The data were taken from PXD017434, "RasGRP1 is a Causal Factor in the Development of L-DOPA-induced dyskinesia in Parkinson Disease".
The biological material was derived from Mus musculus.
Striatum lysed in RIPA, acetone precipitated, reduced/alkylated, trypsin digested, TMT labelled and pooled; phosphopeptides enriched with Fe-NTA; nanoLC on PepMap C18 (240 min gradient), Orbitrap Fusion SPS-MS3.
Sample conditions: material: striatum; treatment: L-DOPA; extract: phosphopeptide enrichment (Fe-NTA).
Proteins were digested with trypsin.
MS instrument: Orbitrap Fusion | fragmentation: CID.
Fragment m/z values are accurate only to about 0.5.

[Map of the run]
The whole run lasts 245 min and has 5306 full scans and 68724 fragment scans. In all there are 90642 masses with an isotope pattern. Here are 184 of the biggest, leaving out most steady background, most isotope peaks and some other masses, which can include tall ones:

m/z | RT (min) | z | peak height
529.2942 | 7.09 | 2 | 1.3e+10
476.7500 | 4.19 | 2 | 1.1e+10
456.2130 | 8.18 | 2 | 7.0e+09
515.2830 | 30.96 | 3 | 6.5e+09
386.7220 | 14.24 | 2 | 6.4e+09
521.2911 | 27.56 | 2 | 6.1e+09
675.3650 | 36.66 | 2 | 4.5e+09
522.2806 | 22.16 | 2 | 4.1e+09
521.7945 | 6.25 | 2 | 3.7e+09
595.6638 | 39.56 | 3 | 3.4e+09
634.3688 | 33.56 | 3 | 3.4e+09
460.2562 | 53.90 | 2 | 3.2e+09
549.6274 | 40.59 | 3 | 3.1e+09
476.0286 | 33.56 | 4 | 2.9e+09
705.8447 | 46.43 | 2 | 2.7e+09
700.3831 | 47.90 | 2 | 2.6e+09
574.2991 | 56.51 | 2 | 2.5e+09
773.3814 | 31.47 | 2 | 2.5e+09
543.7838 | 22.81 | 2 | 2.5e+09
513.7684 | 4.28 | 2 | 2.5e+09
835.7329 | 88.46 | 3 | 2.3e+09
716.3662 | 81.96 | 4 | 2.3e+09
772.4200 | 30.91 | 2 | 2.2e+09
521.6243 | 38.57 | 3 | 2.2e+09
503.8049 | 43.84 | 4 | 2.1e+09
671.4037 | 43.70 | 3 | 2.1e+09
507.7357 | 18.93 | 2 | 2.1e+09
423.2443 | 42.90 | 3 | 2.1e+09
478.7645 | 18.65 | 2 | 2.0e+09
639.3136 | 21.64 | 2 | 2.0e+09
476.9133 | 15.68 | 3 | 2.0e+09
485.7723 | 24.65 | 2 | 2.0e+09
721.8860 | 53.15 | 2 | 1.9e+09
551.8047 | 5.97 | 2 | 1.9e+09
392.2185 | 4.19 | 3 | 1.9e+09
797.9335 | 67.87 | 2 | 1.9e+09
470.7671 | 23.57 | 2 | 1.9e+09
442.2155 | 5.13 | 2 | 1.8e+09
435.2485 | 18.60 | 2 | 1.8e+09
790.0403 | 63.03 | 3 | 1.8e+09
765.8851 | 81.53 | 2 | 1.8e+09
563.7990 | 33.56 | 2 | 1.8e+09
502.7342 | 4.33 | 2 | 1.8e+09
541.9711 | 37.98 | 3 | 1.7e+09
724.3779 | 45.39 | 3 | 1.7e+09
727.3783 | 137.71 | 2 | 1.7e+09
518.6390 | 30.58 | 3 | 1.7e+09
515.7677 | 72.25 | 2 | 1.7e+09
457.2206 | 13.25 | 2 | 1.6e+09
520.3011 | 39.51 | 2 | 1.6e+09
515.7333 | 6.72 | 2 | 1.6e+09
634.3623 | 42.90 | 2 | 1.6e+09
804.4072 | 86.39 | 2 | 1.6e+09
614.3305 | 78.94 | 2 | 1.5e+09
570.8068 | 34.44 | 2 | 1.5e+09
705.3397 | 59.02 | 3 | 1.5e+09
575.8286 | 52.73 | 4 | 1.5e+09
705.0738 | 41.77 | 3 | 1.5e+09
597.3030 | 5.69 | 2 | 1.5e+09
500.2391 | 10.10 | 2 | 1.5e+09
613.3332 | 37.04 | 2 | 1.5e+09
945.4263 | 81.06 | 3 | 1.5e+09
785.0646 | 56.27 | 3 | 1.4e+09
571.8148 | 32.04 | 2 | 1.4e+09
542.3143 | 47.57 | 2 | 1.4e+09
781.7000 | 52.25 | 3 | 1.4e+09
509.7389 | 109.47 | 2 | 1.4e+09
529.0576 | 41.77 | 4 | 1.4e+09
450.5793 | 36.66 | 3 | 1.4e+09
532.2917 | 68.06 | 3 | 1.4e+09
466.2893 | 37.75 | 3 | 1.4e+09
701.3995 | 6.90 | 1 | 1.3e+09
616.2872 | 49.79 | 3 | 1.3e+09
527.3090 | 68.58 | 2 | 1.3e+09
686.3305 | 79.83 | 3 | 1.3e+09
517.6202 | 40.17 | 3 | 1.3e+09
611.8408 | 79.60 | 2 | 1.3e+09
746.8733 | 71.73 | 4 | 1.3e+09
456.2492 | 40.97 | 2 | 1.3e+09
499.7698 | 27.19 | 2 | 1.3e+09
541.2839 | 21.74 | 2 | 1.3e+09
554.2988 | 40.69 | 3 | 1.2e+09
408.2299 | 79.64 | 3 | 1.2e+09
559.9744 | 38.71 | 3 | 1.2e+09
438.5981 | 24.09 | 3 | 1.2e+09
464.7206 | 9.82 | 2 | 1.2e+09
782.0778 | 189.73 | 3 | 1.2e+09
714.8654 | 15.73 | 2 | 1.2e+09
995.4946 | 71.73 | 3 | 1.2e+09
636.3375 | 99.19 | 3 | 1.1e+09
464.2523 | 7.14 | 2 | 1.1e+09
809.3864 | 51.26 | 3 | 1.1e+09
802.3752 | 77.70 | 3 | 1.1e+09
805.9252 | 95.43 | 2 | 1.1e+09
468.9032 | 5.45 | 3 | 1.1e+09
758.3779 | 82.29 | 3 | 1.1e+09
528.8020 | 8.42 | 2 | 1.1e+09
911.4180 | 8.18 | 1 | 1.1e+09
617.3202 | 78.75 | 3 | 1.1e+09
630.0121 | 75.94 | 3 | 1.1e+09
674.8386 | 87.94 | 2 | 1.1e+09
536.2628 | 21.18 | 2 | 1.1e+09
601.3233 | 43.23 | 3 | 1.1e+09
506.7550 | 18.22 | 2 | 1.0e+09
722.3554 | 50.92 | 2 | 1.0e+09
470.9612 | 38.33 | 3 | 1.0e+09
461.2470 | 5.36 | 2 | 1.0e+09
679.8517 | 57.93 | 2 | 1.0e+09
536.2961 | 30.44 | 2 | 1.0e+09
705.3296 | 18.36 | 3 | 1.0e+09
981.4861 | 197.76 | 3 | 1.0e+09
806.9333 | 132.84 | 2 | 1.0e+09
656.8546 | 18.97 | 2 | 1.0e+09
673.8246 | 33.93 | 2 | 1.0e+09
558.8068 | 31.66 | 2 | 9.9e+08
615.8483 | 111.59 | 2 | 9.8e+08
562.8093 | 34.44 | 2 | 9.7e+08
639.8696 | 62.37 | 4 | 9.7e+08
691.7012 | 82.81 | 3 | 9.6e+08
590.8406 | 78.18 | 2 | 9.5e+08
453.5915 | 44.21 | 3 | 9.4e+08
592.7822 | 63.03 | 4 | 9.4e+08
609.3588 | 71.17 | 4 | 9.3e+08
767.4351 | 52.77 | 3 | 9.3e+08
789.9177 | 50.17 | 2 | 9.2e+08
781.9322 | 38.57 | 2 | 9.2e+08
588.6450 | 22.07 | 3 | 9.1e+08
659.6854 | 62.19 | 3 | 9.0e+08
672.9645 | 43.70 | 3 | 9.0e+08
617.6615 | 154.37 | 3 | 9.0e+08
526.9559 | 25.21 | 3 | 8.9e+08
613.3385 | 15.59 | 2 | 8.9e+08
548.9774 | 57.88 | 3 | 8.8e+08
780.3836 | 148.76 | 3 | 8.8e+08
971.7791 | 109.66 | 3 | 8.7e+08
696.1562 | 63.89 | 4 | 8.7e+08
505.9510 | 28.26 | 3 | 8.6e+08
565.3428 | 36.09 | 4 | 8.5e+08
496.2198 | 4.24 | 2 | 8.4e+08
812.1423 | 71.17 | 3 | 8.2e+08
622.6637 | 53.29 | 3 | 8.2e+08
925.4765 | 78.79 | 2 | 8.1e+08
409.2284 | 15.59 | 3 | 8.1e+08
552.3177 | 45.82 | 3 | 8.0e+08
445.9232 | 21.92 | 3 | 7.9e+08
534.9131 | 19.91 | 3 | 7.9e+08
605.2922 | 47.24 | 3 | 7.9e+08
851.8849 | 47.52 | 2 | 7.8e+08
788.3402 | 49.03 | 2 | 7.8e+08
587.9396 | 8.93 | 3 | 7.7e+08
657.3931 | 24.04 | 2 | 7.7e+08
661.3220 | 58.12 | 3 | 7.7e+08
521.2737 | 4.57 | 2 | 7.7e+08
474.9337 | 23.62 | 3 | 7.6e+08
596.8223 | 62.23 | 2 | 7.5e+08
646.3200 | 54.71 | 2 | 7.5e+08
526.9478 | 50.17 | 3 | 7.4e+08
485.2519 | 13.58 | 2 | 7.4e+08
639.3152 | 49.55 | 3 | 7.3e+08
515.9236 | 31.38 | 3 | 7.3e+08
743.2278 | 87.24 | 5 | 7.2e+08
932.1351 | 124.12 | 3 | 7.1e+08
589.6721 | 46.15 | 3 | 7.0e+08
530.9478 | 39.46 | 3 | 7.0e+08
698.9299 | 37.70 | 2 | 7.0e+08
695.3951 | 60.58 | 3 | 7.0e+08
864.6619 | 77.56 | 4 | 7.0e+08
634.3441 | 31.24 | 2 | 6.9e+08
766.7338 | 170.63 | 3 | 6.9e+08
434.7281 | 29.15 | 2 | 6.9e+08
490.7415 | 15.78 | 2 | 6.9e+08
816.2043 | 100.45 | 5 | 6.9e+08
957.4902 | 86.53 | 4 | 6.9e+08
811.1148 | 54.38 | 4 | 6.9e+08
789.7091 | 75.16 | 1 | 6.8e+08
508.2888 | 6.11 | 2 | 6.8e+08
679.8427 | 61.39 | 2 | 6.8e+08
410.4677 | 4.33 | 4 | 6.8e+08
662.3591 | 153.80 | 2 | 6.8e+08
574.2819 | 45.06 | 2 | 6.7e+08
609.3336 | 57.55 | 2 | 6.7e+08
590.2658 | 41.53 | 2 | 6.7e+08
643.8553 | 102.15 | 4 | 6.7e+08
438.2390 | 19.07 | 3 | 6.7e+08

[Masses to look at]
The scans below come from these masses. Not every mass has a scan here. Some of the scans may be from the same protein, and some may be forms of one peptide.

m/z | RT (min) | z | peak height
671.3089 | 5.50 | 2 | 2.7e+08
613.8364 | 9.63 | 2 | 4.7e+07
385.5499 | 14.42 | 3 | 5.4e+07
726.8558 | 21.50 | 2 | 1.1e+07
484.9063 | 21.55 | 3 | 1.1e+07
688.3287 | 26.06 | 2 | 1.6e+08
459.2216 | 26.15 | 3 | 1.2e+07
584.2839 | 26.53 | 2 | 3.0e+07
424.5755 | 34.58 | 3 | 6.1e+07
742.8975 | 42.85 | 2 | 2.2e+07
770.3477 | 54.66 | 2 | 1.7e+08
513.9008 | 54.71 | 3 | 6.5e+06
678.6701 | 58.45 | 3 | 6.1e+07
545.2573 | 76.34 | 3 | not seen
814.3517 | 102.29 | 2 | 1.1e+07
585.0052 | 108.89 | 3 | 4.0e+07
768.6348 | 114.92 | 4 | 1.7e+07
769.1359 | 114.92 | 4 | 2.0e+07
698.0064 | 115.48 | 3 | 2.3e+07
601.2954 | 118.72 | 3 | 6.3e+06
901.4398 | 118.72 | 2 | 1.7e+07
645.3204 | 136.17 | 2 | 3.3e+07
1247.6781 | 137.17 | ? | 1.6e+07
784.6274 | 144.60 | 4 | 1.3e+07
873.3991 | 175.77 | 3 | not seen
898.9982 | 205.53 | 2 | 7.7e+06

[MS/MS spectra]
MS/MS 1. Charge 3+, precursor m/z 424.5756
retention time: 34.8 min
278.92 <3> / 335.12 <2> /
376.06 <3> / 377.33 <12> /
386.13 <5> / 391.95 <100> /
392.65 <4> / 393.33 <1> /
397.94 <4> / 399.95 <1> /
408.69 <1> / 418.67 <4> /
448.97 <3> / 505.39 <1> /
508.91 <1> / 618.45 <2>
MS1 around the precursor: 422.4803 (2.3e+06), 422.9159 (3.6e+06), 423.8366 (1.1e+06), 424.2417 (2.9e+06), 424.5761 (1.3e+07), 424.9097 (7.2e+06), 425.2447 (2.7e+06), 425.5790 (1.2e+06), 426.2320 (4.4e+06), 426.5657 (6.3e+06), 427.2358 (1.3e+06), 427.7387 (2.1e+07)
Ranking:
1. (tmt)-RQPRENSR	75%
Source protein: Predicted gene 10277 (Gm10277, Q6R5C6), if the peptide is right
Fragment ions: y(3) = 376.06 | b(1) = 386.13 | b(5) 2+ = 448.97 | parent-H2O 3+ = 418.67

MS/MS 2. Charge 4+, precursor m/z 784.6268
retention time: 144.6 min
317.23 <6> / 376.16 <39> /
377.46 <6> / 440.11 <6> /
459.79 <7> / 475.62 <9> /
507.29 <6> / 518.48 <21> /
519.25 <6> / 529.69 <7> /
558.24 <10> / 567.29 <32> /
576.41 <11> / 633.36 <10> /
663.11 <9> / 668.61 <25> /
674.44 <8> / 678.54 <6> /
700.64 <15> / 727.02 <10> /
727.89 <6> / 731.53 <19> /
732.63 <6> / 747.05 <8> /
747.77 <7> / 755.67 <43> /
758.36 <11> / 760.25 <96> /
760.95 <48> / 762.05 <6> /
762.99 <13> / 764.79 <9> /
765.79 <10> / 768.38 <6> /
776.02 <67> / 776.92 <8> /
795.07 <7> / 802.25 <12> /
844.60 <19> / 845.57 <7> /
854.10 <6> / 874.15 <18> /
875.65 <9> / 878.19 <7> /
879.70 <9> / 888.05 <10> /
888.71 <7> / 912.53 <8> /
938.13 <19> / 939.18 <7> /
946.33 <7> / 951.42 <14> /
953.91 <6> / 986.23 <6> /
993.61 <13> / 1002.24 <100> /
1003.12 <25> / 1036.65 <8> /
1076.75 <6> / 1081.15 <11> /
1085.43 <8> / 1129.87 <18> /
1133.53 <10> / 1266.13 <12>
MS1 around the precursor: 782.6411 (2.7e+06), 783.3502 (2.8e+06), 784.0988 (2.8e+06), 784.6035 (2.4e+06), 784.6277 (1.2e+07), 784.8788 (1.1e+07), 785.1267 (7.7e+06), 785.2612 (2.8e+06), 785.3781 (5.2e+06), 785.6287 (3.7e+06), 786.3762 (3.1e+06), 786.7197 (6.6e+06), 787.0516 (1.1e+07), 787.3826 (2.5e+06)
Ranking:
1. (tmt)-TTSFAES(ph)C(cam)K(tmt)PVQQPSAFGS(ph)MK(tmt)	35%
2. (tmt)-TTS(ph)FAESC(cam)K(tmt)PVQQPSAFGS(ph)MK(tmt)	30%
3. (tmt)-TT(ph)SFAESC(cam)K(tmt)PVQQPSAFGS(ph)MK(tmt)	20%
4. (tmt)-T(ph)TSFAESC(cam)K(tmt)PVQQPSAFGS(ph)MK(tmt)	15%
Source protein: Glycogen synthase kinase-3 beta (Gsk3b, Q9WV60)
Fragment ions (top candidate): y(1) = 376.16 | y(2) = 507.29 | y(3) = 674.44 | y(4) = 731.53 | y(7) = 1036.65 | y(8) = 1133.53 | y(8) 2+ = 567.29 | b(9) 2+ = 776.02 | b(11) 2+ = 874.15 | b(12) 2+ = 938.13 | b(13) 2+ = 1002.24 | b(16) 2+ = 1129.87 | y(3)-H3PO4 = 576.41 | y(4)-H3PO4 = 633.36 | y(4)-H3PO4 2+ = 317.23 | b(9)-H3PO4 2+ = 727.02 | b(19)-H3PO4 2+ = 1266.13 | parent-H3PO4 4+ = 760.25 | y(4) isotope = 732.63

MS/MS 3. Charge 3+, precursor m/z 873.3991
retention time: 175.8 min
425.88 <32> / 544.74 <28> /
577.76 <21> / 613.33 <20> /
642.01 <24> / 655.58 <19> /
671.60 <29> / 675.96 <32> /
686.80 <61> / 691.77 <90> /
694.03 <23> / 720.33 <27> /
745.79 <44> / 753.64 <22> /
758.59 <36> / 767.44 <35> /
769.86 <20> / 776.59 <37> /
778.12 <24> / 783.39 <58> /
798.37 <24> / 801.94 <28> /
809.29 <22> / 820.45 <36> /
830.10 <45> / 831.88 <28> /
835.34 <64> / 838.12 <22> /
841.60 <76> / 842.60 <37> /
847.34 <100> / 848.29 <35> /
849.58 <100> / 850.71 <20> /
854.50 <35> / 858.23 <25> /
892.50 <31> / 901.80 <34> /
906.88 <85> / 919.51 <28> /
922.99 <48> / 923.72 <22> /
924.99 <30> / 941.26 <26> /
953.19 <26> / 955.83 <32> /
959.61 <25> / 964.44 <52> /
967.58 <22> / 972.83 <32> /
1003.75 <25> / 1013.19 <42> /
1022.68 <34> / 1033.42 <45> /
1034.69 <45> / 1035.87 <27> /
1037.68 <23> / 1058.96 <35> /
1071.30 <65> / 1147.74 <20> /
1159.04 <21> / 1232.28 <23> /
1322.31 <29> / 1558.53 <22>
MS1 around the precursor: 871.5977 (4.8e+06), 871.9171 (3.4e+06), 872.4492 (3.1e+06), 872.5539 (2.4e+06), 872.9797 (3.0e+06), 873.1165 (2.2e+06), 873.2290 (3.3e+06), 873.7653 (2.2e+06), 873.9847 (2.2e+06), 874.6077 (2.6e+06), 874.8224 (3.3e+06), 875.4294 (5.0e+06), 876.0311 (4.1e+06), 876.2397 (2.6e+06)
Ranking:
1. (tmt)-ESC(cam)PM(ox)TWASPYIQEVC(cam)GNSR with an M+1 precursor	40%
Source protein: Sorbin and SH3 domain-containing protein 2 (Sorbs2, Q3UTJ2), if the peptide is right
Fragment ions: y(10) 2+ = 613.33 | b(12) 2+ = 835.34 | b(15) 2+ = 1013.19

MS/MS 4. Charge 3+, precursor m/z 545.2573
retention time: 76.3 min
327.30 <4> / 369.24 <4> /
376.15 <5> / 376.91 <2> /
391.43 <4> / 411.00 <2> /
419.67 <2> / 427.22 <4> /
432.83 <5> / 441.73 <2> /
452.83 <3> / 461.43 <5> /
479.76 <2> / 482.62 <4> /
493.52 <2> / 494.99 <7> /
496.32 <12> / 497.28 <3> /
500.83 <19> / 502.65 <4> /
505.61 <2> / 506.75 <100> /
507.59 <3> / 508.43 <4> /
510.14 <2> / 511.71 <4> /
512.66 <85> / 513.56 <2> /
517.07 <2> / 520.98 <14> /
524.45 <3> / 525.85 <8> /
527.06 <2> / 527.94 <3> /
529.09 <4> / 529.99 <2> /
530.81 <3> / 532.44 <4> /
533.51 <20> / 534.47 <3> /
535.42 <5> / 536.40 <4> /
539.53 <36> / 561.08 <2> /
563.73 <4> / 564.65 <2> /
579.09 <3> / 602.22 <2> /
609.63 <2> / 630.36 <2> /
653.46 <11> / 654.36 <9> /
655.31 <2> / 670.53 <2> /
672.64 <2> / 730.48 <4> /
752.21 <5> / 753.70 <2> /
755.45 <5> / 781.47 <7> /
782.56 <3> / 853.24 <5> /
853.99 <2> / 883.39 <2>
Ranking:
1. (tmt)-YLFQTGSS(ph)HER	55%
2. (tmt)-YLFQTGS(ph)SHER	30%
3. (tmt)-YLFQT(ph)GSSHER	10%
Source protein: Nesprin-1 (Syne1, Q6ZWR6)
Fragment ions (top candidate): y(6) = 752.21 | b(3) = 653.46 | b(4) = 781.47 | y(8)-H3PO4 = 883.39 | parent-H3PO4 3+ = 512.66 | parent-H2O 3+ = 539.53 | b(4) isotope = 782.56

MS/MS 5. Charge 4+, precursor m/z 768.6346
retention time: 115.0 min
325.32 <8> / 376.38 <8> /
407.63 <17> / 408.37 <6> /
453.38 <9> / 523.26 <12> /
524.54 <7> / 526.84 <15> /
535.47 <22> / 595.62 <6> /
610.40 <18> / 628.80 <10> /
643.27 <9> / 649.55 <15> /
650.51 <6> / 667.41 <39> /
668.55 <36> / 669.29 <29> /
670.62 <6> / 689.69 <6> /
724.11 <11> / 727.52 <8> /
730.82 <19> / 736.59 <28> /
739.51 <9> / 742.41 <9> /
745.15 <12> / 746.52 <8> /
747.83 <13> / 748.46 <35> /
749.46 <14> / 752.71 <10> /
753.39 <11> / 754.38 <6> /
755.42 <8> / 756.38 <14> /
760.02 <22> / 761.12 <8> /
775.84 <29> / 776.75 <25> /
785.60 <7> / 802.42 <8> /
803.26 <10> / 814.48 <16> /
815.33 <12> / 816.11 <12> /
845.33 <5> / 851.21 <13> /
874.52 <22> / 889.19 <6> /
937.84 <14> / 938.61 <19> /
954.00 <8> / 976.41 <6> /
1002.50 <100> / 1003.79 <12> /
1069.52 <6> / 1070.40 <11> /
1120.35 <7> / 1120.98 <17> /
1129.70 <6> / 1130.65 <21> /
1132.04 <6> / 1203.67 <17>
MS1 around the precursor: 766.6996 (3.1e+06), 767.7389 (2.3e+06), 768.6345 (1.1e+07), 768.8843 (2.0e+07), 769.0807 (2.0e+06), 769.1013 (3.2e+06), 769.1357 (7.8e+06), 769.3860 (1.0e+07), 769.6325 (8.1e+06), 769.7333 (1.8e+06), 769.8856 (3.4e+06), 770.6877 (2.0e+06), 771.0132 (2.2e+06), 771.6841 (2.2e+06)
Ranking:
1. (tmt)-TTS(ph)FAESC(cam)K(tmt)PVQQPSAFGSM(ox)K(tmt)	30%
2. (tmt)-T(ph)TSFAESC(cam)K(tmt)PVQQPSAFGSM(ox)K(tmt)	25%
3. (tmt)-TTSFAES(ph)C(cam)K(tmt)PVQQPSAFGSM(ox)K(tmt)	20%
4. (tmt)-TT(ph)SFAESC(cam)K(tmt)PVQQPSAFGSM(ox)K(tmt)	20%
Source protein: Glycogen synthase kinase-3 beta (Gsk3b, Q9WV60)
Fragment ions (top candidate): y(1) = 376.38 | y(2) = 523.26 | y(3) = 610.40 | y(4) = 667.41 | y(5) = 814.48 | y(8) = 1069.52 | y(8) 2+ = 535.47 | b(16) 2+ = 1129.70 | b(12)-H3PO4 2+ = 889.19 | y(16) 3+ or y(12)-H2O 2+ = 752.71 | b(9) 2+ or b(10)-H3PO4 2+ = 775.84

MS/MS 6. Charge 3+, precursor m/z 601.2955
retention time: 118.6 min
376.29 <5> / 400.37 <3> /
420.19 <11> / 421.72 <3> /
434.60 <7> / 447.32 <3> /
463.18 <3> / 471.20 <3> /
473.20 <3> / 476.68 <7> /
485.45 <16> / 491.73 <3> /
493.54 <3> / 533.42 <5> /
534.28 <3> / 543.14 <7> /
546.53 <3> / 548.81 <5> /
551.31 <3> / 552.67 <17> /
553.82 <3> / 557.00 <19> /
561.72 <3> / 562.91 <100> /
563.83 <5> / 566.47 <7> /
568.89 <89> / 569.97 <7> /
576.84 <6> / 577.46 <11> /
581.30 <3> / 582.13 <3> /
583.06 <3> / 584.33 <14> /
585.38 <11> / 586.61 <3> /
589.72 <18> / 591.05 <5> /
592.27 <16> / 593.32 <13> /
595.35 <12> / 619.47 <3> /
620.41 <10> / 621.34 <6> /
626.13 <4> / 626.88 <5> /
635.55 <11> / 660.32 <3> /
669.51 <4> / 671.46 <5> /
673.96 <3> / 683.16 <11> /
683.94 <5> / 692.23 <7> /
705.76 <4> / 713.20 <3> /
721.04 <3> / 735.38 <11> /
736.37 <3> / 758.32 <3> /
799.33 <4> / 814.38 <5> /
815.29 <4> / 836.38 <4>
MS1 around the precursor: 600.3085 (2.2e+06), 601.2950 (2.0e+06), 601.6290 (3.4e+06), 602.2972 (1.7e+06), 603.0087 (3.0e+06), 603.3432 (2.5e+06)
Ranking:
1. (tmt)-QILSQS(ph)TDSLNMR	90%
2. (tmt)-QILSQST(ph)DSLNMR	5%
Source protein: Rho guanine nucleotide exchange factor 2 (Arhgef2, Q60875)
Fragment ions (top candidate): y(3) = 420.19 | y(5) = 620.41 | y(6) = 735.38 | y(7) = 836.38 | b(3) = 584.33 | b(4) = 671.46 | b(8) 2+ = 592.27 | b(9) 2+ = 635.55 | b(7)-H3PO4 2+ = 485.45 | parent-H3PO4 3+ = 568.89 | parent-H2O 3+ = 595.35 | y(6) isotope = 736.37

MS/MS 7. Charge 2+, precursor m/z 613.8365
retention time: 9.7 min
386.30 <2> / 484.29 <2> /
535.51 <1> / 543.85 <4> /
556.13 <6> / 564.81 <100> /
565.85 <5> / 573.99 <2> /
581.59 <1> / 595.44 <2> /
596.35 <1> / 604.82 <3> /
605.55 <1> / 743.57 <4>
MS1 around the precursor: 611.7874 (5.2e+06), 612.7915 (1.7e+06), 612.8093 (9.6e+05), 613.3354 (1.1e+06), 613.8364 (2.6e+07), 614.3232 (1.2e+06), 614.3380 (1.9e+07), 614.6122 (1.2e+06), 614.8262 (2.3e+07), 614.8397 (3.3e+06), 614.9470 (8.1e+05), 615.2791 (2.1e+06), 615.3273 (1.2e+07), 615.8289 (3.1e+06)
Ranking: none found

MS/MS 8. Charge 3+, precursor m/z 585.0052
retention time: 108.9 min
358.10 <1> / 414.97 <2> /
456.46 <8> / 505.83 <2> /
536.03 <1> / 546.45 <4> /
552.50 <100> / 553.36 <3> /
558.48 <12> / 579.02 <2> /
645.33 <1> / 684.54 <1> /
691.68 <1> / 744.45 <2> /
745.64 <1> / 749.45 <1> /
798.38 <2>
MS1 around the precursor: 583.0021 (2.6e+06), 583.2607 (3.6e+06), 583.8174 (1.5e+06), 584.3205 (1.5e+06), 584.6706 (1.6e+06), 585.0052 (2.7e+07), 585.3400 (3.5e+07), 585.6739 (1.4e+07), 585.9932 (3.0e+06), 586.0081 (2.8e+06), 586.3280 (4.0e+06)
Ranking:
1. (tmt)-GTQPTVEAGVAHK(tmt)	60%
Source protein: DENN domain containing 4B (Dennd4b, F6RXE7), if the peptide is right
Fragment ions: nothing assigned

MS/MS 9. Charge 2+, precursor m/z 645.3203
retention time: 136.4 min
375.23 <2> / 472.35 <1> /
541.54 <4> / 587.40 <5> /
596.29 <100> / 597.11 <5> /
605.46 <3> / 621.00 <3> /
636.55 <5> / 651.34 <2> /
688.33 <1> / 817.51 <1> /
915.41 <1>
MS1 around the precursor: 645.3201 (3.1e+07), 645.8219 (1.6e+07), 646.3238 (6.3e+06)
Ranking:
1. (tmt)-LES(ph)FESLR	99%
Source protein: Rho guanine nucleotide exchange factor 2 (Arhgef2, Q60875)
Fragment ions: y(3) = 375.23 | b(2) = 472.35 | b(5) = 915.41 | b(3)-H3PO4 = 541.54 | b(4)-H3PO4 = 688.33 | b(5)-H3PO4 = 817.51 | parent-H3PO4 2+ = 596.29 | parent-H2O 2+ = 636.55

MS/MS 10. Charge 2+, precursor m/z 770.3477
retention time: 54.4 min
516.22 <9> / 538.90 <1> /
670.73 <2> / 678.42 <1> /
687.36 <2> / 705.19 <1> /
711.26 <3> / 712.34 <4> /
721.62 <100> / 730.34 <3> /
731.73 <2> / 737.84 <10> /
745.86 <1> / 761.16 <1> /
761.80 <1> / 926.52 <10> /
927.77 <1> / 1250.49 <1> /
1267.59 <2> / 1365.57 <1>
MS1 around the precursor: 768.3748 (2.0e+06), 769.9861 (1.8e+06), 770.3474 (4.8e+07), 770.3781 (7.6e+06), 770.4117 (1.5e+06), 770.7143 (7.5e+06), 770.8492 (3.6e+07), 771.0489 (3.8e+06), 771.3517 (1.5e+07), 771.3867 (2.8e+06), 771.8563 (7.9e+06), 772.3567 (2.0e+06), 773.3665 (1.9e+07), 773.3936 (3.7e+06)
Ranking:
1. (tmt)-EAQELGS(ph)PEDR	90%
Source protein: Rho guanine nucleotide exchange factor 2 (Arhgef2, Q60875)
Fragment ions: y(4) = 516.22 | b(4) = 687.36 | b(9) = 1250.49 | b(10) = 1365.57 | b(7)-H3PO4 = 926.52 | b(10)-H3PO4 = 1267.59 | parent-H3PO4 2+ = 721.62

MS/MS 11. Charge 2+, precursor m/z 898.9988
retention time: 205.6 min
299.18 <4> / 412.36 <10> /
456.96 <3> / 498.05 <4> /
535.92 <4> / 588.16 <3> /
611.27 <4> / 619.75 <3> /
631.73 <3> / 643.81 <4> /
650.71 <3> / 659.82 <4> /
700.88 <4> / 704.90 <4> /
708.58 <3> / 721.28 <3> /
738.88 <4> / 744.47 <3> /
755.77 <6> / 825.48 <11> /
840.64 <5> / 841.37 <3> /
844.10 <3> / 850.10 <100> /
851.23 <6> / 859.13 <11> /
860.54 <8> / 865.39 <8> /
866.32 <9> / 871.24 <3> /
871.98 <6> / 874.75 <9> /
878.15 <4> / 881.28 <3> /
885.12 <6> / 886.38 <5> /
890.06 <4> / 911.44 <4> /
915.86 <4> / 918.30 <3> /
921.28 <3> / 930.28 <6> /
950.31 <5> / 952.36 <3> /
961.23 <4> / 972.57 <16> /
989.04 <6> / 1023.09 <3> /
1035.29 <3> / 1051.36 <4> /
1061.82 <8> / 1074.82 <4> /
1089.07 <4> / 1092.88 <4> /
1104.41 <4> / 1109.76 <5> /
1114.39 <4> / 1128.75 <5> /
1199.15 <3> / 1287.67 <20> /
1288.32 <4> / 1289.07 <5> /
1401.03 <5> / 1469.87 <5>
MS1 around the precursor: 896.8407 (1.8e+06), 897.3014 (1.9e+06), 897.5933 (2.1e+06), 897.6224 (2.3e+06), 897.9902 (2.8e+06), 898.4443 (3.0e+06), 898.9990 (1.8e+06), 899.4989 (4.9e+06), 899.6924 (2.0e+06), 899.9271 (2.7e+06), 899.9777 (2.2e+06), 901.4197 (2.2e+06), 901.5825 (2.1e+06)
Ranking:
1. (tmt)-S(ph)LPAFPTYLPLIR	99%
Source protein: Lysosomal-trafficking regulator (Lyst, P97412)
Fragment ions: y(5) = 611.27 | y(8) = 972.57 | y(11) = 1287.67 | b(5) = 825.48 | b(2)-H3PO4 = 412.36 | parent-H3PO4 2+ = 850.10 | parent-H2O 2+ = 890.06

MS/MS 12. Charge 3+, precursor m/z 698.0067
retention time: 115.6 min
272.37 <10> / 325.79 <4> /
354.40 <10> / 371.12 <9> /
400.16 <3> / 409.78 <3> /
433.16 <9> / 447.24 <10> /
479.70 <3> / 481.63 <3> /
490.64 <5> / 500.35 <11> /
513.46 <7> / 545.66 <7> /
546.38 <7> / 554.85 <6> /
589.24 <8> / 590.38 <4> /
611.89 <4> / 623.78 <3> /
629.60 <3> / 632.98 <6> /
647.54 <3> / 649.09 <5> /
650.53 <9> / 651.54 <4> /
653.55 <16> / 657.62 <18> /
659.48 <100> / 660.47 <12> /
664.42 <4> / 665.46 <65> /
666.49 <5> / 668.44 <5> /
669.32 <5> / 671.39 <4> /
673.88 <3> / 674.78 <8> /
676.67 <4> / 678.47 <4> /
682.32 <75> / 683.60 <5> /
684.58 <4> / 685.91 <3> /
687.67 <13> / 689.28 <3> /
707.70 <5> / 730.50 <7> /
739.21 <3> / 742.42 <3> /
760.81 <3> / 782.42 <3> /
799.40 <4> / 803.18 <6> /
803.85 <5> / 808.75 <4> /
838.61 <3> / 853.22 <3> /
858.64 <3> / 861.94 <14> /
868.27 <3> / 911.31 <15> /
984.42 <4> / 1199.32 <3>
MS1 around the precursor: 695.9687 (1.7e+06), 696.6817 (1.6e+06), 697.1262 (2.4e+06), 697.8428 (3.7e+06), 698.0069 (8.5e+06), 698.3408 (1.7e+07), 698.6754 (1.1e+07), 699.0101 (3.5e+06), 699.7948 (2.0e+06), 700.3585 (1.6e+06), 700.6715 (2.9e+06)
Ranking:
1. (tmt)-GLLHGWSQS(ph)STEEVPR	60%
2. (tmt)-GLLHGWSQSS(ph)TEEVPR	30%
Source protein: Sorbin and SH3 domain-containing protein 2 (Sorbs2, Q3UTJ2)
Fragment ions (top candidate): y(2) = 272.37 | y(4) = 500.35 | y(6) = 730.50 | y(8) = 984.42 | b(3) = 513.46 | b(4) = 650.53 | b(4) 2+ = 325.79 | b(6) 2+ = 447.24 | b(8) 2+ = 554.85 | b(14) 2+ = 911.31 | b(9)-H3PO4 2+ = 589.24 | b(10)-H3PO4 2+ = 632.98 | b(11)-H3PO4 2+ = 683.60 | b(5) 2+ or y(3)-NH3 = 354.40 | parent-H3PO4 3+ = 665.46 | b(4) isotope = 651.54

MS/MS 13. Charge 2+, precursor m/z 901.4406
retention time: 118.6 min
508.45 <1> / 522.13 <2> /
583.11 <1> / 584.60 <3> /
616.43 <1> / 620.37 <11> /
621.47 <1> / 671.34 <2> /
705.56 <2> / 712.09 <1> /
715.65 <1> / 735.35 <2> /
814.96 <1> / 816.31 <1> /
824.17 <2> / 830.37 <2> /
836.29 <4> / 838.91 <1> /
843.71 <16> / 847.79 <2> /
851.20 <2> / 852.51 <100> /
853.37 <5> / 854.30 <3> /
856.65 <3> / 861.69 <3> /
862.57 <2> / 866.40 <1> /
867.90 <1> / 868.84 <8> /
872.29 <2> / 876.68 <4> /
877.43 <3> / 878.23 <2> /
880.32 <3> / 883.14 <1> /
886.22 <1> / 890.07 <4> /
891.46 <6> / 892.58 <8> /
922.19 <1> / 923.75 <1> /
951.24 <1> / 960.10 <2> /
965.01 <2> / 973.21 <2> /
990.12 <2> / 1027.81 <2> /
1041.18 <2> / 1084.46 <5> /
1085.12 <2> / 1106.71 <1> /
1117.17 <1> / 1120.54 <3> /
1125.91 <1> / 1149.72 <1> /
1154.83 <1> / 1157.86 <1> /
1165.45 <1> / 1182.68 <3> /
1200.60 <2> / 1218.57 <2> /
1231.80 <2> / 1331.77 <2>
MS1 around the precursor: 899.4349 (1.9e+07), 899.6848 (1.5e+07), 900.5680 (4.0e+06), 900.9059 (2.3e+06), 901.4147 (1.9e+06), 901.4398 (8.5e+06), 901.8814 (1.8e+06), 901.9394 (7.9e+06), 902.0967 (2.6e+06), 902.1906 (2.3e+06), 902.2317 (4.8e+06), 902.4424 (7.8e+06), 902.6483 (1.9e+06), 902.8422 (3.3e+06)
The same neutral mass as scan 6, at another charge and at about the same time. Recurring here: that scan's b(3), y(5) and y(7).
Ranking:
1. (tmt)-QILSQS(ph)TDSLNMR	70%
2. (tmt)-QILS(ph)QSTDSLNMR	25%
Source protein: Rho guanine nucleotide exchange factor 2 (Arhgef2, Q60875)
Fragment ions (top candidate): y(5) = 620.37 | y(7) = 836.29 | b(3) = 584.60 | b(8) = 1182.68 | y(10)-H3PO4 = 1120.54 | b(6)-H3PO4 = 868.84 | b(8)-H3PO4 = 1084.46 | parent-H3PO4 2+ = 852.51 | parent-H2O 2+ = 892.58 | y(5) isotope = 621.47

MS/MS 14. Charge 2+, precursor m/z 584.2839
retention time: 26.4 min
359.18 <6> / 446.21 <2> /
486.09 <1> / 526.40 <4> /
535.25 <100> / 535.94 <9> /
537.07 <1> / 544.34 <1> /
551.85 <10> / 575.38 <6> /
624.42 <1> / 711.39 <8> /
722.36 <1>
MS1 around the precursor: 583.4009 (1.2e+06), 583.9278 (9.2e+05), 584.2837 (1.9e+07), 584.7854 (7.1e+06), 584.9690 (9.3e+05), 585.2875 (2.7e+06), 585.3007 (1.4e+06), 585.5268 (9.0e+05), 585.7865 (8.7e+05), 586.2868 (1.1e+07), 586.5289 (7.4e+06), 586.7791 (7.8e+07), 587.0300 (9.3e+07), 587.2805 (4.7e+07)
Ranking:
1. (tmt)-SEPVS(ph)PSR	75%
2. (tmt)-S(ph)EPVSPSR	15%
Source protein: Myocyte-specific enhancer factor 2D (Mef2d, Q63943)
Fragment ions (top candidate): y(3) = 359.18 | b(2) = 446.21 | b(5)-H3PO4 = 711.39 | parent-H3PO4 2+ = 535.25 | parent-H2O 2+ = 575.38

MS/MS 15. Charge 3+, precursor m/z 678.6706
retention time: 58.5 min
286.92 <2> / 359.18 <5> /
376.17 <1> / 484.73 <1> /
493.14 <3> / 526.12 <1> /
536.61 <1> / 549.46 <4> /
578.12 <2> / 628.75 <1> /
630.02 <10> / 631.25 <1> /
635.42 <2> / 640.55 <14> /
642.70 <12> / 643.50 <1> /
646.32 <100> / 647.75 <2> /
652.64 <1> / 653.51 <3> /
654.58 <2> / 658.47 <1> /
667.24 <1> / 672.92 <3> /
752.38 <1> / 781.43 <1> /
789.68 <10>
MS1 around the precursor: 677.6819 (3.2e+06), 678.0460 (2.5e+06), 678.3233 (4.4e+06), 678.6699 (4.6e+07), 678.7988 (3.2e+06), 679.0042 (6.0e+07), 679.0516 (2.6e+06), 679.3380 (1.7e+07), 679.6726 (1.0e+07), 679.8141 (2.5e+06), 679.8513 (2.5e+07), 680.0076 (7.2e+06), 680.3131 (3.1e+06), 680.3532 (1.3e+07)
Ranking:
1. (tmt)-RADLNQGIGEPQS(ph)PSR	95%
Source protein: EF-hand domain-containing protein D2 (Efhd2, Q9D8Y0)
Fragment ions: y(3) = 359.18 | b(7) 2+ = 493.14 | b(8) 2+ = 549.46 | b(9) 2+ = 578.12 | b(10) 2+ = 642.70 | y(6)-H3PO4 = 653.51 | y(14) 2+ or b(13)-H3PO4 2+ = 789.68 | parent-H3PO4 3+ = 646.32 | parent-H2O 3+ = 672.92

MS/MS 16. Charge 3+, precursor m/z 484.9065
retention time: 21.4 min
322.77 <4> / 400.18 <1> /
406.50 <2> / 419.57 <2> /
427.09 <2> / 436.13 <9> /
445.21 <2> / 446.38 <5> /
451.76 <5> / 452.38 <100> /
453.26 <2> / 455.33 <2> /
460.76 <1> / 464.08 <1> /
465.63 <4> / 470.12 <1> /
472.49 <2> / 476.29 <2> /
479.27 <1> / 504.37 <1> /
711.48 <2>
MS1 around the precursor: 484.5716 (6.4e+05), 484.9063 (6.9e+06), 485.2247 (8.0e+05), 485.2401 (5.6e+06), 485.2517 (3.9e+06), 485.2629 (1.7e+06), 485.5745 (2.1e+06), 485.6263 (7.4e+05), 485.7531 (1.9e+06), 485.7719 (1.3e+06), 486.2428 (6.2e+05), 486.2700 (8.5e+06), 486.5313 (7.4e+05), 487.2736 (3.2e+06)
Ranking:
1. (tmt)-SEPVS(ph)PSRER	90%
2. (tmt)-SEPVSPS(ph)RER	5%
Source protein: Myocyte-specific enhancer factor 2D (Mef2d, Q63943)
Fragment ions (top candidate): y(5) 2+ = 322.77 | b(2) = 446.38 | y(8)-H3PO4 2+ = 455.33 | parent-H3PO4 3+ = 452.38

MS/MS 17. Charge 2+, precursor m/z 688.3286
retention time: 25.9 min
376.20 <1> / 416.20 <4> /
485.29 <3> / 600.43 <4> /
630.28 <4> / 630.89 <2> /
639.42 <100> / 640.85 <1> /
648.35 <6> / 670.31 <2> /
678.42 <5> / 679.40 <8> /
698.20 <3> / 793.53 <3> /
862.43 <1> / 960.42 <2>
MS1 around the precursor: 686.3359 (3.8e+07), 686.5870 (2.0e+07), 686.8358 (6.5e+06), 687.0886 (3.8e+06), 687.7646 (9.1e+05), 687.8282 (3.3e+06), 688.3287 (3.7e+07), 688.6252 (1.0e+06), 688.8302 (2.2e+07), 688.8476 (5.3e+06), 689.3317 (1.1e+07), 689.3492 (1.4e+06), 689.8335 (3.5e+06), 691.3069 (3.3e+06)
Ranking:
1. (tmt)-ADS(ph)DSSQK(tmt)	99%
Source protein: Rho guanine nucleotide exchange factor 2 (Arhgef2, Q60875)
Fragment ions: y(1) = 376.20 | y(4) = 678.42 | y(5) = 793.53 | y(6) = 960.42 | b(2) = 416.20 | b(4) = 698.20 | y(6)-H3PO4 = 862.43 | b(3)-H3PO4 = 485.29 | b(4)-H3PO4 = 600.43 | a(4) = 670.31 | parent-H3PO4 2+ = 639.42 | parent-H2O 2+ = 679.40

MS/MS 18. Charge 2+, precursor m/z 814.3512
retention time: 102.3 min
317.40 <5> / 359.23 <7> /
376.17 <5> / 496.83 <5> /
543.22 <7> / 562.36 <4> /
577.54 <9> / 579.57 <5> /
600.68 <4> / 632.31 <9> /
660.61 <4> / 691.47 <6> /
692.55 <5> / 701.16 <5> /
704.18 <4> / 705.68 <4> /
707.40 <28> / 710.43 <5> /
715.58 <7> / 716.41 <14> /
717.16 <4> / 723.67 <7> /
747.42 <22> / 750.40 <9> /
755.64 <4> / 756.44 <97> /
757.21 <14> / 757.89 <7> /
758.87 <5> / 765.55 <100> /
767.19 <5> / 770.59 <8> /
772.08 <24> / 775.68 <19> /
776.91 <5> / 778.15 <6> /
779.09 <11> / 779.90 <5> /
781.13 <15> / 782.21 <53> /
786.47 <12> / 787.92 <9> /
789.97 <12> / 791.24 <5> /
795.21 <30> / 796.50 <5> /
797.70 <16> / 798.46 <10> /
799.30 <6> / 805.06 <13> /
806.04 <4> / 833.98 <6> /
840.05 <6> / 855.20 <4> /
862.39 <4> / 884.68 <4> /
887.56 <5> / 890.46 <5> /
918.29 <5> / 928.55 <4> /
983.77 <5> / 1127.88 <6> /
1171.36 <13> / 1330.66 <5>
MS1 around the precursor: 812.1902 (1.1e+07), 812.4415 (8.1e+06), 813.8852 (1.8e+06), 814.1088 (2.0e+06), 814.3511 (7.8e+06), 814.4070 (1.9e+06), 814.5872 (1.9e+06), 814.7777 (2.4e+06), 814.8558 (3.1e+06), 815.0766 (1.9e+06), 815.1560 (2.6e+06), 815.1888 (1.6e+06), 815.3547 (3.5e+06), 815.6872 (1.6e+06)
Ranking:
1. (tmt)-SFIS(ph)SSPSS(ph)PSR	65%
2. (tmt)-SFIS(ph)SSPS(ph)SPSR	10%
3. (tmt)-SFISSS(ph)PSS(ph)PSR	10%
4. (tmt)-SFISS(ph)SPSS(ph)PSR	5%
Source protein: Sorbin and SH3 domain-containing protein 2 (Sorbs2, Q3UTJ2)
Fragment ions (top candidate): y(3) = 359.23 | y(6) = 710.43 | y(7) = 797.70 | y(8) = 884.68 | b(1) = 317.40 | b(3) = 577.54 | y(8)-H3PO4 = 786.47 | a(4) = 716.41 | parent-H3PO4 2+ = 765.55

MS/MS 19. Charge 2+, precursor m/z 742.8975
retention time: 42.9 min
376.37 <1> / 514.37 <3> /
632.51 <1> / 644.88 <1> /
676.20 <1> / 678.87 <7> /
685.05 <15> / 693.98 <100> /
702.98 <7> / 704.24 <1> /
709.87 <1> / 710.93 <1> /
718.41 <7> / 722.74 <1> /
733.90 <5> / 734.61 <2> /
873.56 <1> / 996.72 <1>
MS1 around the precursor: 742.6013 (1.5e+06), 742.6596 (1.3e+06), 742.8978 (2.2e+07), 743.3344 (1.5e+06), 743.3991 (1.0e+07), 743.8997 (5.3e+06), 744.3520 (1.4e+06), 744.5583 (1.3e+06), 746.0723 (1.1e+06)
Ranking:
1. (tmt)-QSS(ph)LQQQK(tmt)	50%
2. (tmt)-QS(ph)SLQQQK(tmt)	40%
Source protein: Nesprin-1 (Syne1, Q6ZWR6)
Fragment ions (top candidate): y(1) = 376.37 | y(3) = 632.51 | b(3)-H3PO4 = 514.37 | parent-H3PO4 2+ = 693.98 | parent-H2O 2+ = 733.90

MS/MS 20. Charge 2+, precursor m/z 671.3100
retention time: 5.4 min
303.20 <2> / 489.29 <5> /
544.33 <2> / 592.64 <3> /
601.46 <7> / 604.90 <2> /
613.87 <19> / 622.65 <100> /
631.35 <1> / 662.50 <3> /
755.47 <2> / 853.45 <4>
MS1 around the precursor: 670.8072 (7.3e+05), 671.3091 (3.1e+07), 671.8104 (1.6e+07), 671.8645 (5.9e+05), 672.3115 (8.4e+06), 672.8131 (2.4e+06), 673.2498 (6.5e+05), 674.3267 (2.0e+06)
Ranking:
1. (tmt)-ANS(ph)RDGEAGR	60%
Source protein: Rho guanine nucleotide exchange factor 2 (Arhgef2, Q60875), if the peptide is right
Fragment ions: y(3) = 303.20 | y(5) = 489.29 | b(5) = 853.45 | b(5)-H3PO4 = 755.47 | parent-H3PO4 2+ = 622.65 | parent-H2O 2+ = 662.50

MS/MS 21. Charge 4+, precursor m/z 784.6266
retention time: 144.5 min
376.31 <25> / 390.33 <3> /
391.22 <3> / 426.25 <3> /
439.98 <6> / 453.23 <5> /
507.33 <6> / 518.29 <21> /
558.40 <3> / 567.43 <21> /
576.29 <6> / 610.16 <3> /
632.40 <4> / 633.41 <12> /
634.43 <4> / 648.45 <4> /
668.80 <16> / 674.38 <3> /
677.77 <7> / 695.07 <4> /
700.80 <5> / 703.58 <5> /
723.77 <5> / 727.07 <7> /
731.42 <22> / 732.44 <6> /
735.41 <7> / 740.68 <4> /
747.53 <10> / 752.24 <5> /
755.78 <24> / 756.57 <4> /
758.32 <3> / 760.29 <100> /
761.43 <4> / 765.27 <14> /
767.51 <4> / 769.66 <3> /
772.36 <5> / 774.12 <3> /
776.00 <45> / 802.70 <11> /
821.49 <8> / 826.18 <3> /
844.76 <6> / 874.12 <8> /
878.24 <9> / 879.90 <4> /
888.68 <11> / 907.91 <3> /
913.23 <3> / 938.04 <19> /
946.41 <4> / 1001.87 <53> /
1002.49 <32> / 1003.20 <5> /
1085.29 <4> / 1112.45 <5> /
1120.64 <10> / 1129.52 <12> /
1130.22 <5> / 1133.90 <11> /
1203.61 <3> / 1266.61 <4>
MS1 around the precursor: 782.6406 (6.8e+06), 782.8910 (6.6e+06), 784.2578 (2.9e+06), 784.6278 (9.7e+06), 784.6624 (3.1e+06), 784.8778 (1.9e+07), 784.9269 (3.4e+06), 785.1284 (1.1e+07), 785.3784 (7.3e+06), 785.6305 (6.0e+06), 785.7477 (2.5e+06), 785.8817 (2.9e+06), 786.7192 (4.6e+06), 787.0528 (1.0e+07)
Ranking:
1. (tmt)-TTS(ph)FAESC(cam)K(tmt)PVQQPSAFGS(ph)MK(tmt)	40%
2. (tmt)-T(ph)TSFAESC(cam)K(tmt)PVQQPSAFGS(ph)MK(tmt)	25%
3. (tmt)-TT(ph)SFAESC(cam)K(tmt)PVQQPSAFGS(ph)MK(tmt)	25%
4. (tmt)-TTSFAES(ph)C(cam)K(tmt)PVQQPSAFGS(ph)MK(tmt)	5%
Source protein: Glycogen synthase kinase-3 beta (Gsk3b, Q9WV60)
Fragment ions (top candidate): y(1) = 376.31 | y(2) = 507.33 | y(3) = 674.38 | y(4) = 731.42 | y(5) = 878.24 | y(8) 2+ = 567.43 | b(6) = 946.41 | b(11) 2+ = 874.12 | b(12) 2+ = 938.04 | b(16) 2+ = 1129.52 | y(3)-H3PO4 = 576.29 | y(4)-H3PO4 = 633.41 | y(6)-H3PO4 2+ = 426.25 | y(8)-H3PO4 2+ = 518.29 | y(14)-H3PO4 2+ = 1003.20 | b(9)-H3PO4 2+ = 727.07 | b(16)-H2O 2+ = 1120.64 | b(14)-H3PO4 2+ or b(13) 2+ = 1001.87 | parent-H3PO4 4+ = 760.29 | y(4)-H3PO4 isotope = 634.43 | y(4) isotope = 732.44

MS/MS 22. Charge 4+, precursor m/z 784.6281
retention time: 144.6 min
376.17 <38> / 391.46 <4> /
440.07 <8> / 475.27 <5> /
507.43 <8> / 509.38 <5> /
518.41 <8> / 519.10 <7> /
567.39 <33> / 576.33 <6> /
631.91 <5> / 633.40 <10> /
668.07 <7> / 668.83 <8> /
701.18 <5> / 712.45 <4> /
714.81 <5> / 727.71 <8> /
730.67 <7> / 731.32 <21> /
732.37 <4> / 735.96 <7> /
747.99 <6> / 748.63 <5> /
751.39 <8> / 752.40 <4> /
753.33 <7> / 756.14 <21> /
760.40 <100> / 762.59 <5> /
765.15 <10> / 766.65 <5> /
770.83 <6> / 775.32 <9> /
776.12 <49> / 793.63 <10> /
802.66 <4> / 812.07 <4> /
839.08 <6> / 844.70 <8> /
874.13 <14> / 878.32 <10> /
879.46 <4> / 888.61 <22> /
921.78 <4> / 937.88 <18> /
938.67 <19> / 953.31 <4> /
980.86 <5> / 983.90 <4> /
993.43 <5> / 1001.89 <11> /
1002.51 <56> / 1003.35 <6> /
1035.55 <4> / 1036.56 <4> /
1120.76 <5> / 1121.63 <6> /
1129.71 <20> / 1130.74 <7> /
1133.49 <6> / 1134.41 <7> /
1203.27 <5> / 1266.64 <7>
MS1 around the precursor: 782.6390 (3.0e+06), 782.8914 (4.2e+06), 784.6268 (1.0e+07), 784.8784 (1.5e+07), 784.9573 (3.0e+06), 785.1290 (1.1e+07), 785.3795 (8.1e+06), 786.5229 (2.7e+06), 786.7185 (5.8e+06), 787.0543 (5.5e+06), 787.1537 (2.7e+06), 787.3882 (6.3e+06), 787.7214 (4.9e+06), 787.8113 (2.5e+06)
Ranking:
1. (tmt)-TTSFAES(ph)C(cam)K(tmt)PVQQPSAFGS(ph)MK(tmt)	45%
2. (tmt)-TTS(ph)FAESC(cam)K(tmt)PVQQPSAFGS(ph)MK(tmt)	25%
3. (tmt)-TT(ph)SFAESC(cam)K(tmt)PVQQPSAFGS(ph)MK(tmt)	15%
4. (tmt)-T(ph)TSFAESC(cam)K(tmt)PVQQPSAFGS(ph)MK(tmt)	15%
Source protein: Glycogen synthase kinase-3 beta (Gsk3b, Q9WV60)
Fragment ions (top candidate): y(1) = 376.17 | y(2) = 507.43 | y(4) = 731.32 | y(5) = 878.32 | y(7) = 1036.56 | y(8) = 1133.49 | y(8) 2+ = 567.39 | y(12) 2+ = 793.63 | b(9) 2+ = 776.12 | b(11) 2+ = 874.13 | b(12) 2+ = 937.88 | b(16) 2+ = 1129.71 | b(17) 2+ = 1203.27 | y(3)-H3PO4 = 576.33 | y(4)-H3PO4 = 633.40 | y(8)-H3PO4 = 1035.55 | b(10)-H3PO4 2+ = 775.32 | b(13)-H3PO4 2+ = 953.31 | b(13) 2+ or b(14)-H3PO4 2+ = 1001.89 | parent-H3PO4 4+ = 760.40 | y(4) isotope = 732.37 | y(5) isotope = 879.46

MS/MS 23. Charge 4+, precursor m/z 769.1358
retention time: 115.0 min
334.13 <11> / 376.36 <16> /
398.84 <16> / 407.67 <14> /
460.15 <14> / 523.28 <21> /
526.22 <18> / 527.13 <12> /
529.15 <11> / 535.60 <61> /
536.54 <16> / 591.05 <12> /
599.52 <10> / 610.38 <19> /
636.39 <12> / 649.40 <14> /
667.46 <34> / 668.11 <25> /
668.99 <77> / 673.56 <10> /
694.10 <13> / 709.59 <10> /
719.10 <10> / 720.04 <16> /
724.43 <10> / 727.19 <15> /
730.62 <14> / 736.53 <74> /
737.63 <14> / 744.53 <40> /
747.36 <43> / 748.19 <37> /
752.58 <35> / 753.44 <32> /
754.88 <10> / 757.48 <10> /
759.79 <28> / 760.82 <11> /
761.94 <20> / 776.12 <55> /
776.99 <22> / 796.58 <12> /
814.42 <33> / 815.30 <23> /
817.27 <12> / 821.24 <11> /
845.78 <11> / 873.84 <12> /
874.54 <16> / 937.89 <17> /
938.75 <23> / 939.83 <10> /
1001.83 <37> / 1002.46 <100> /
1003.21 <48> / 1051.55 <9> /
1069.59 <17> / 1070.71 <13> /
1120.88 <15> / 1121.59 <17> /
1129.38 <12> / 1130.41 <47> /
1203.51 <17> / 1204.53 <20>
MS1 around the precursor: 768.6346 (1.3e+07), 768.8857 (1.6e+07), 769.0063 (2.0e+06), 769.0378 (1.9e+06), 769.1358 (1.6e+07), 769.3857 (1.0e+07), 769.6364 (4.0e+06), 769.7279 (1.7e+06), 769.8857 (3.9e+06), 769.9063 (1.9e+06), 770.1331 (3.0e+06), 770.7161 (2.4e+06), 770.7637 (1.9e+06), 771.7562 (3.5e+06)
Ranking:
1. (tmt)-TTS(ph)FAESC(cam)K(tmt)PVQQPSAFGSM(ox)K(tmt) with an M+2 precursor	35%
2. (tmt)-TT(ph)SFAESC(cam)K(tmt)PVQQPSAFGSM(ox)K(tmt) with an M+2 precursor	20%
3. (tmt)-TTSFAES(ph)C(cam)K(tmt)PVQQPSAFGSM(ox)K(tmt) with an M+2 precursor	20%
4. (tmt)-T(ph)TSFAESC(cam)K(tmt)PVQQPSAFGSM(ox)K(tmt) with an M+2 precursor	20%
Source protein: Glycogen synthase kinase-3 beta (Gsk3b, Q9WV60)
Fragment ions (top candidate): y(1) = 376.36 | y(2) = 523.28 | y(3) = 610.38 | y(4) = 667.46 | y(5) = 814.42 | y(8) = 1069.59 | y(8) 2+ = 535.60 | y(15) 3+ = 709.59 | b(5) = 817.27 | b(11) 2+ = 873.84 | b(12) 2+ = 937.89 | b(13) 2+ = 1002.46 | y(4)-H2O = 649.40 | y(8)-H2O = 1051.55 | b(9)-H3PO4 2+ = 727.19 | y(9) 2+ or b(3) = 599.52 | y(16) 3+ or y(12)-H2O 2+ = 752.58 | b(9) 2+ or y(17) 3+ = 776.12 | parent-H3PO4 4+ = 744.53 | y(8) isotope = 1070.71

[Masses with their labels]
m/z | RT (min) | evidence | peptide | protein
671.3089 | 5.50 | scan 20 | (tmt)-ANS(ph)RDGEAGR (uncertain) | Arhgef2, if the peptide is right
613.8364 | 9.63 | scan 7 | unassigned | -
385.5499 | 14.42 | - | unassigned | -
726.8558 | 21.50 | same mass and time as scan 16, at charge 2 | (tmt)-SEPVS(ph)PSRER (site uncertain) | Mef2d
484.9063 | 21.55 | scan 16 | (tmt)-SEPVS(ph)PSRER (site uncertain) | Mef2d
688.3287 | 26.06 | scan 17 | (tmt)-ADS(ph)DSSQK(tmt) | Arhgef2
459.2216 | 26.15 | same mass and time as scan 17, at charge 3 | (tmt)-ADS(ph)DSSQK(tmt) | Arhgef2
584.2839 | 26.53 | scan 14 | (tmt)-SEPVS(ph)PSR (site uncertain) | Mef2d
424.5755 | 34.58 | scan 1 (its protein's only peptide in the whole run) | (tmt)-RQPRENSR (uncertain) | Predicted gene 10277 (Q6R5C6), if the peptide is right (rests on one peptide)
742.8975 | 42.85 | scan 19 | (tmt)-QSS(ph)LQQQK(tmt) (site uncertain) | Syne1
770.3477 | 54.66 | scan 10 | (tmt)-EAQELGS(ph)PEDR | Arhgef2
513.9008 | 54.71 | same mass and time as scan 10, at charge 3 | (tmt)-EAQELGS(ph)PEDR | Arhgef2
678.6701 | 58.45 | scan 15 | (tmt)-RADLNQGIGEPQS(ph)PSR | Efhd2
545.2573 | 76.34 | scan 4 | (tmt)-YLFQTGSS(ph)HER (site uncertain) | Syne1
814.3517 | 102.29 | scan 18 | (tmt)-SFIS(ph)SSPSS(ph)PSR (site uncertain) | Sorbs2
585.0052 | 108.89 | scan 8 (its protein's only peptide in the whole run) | (tmt)-GTQPTVEAGVAHK(tmt) (uncertain) | Dennd4b, if the peptide is right (rests on one peptide)
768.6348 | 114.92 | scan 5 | (tmt)-TTS(ph)FAESC(cam)K(tmt)PVQQPSAFGSM(ox)K(tmt) (site uncertain) | Gsk3b
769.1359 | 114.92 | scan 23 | (tmt)-TTS(ph)FAESC(cam)K(tmt)PVQQPSAFGSM(ox)K(tmt) with an M+2 precursor (site uncertain) | Gsk3b
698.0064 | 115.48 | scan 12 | (tmt)-GLLHGWSQS(ph)STEEVPR (site uncertain) | Sorbs2
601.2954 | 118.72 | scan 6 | (tmt)-QILSQS(ph)TDSLNMR (site uncertain) | Arhgef2
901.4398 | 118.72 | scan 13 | (tmt)-QILSQS(ph)TDSLNMR (site uncertain) | Arhgef2
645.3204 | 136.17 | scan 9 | (tmt)-LES(ph)FESLR | Arhgef2
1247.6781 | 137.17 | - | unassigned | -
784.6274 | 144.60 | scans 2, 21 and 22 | (tmt)-TTSFAES(ph)C(cam)K(tmt)PVQQPSAFGS(ph)MK(tmt) (site uncertain) | Gsk3b
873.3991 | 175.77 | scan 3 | (tmt)-ESC(cam)PM(ox)TWASPYIQEVC(cam)GNSR with an M+1 precursor (only a guess) | Sorbs2, if the peptide is right
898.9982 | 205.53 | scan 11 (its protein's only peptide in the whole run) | (tmt)-S(ph)LPAFPTYLPLIR | Lyst (rests on one peptide)

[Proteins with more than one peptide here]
- Scans 4 and 19: 2 peptides of Nesprin-1 (Syne1, Q6ZWR6). These scans cover residues 1353-1363 and 6237-6244 of its 8799 residues.
- Scans 6, 9, 10, 13 and 17: 4 peptides of Rho guanine nucleotide exchange factor 2 (Arhgef2, Q60875). These scans cover residues 169-181, 644-651, 716-723 and 925-935 of its 985 residues. Scan 20 may belong here too.
- Scans 12 and 18: 2 peptides of Sorbin and SH3 domain-containing protein 2 (Sorbs2, Q3UTJ2). These scans cover residues 374-385 and 568-583 of its 1180 residues. Scan 3 may belong here too.
- Scans 14 and 16: 2 peptides of Myocyte-specific enhancer factor 2D (Mef2d, Q63943). These scans cover residues 433-442 of its 514 residues.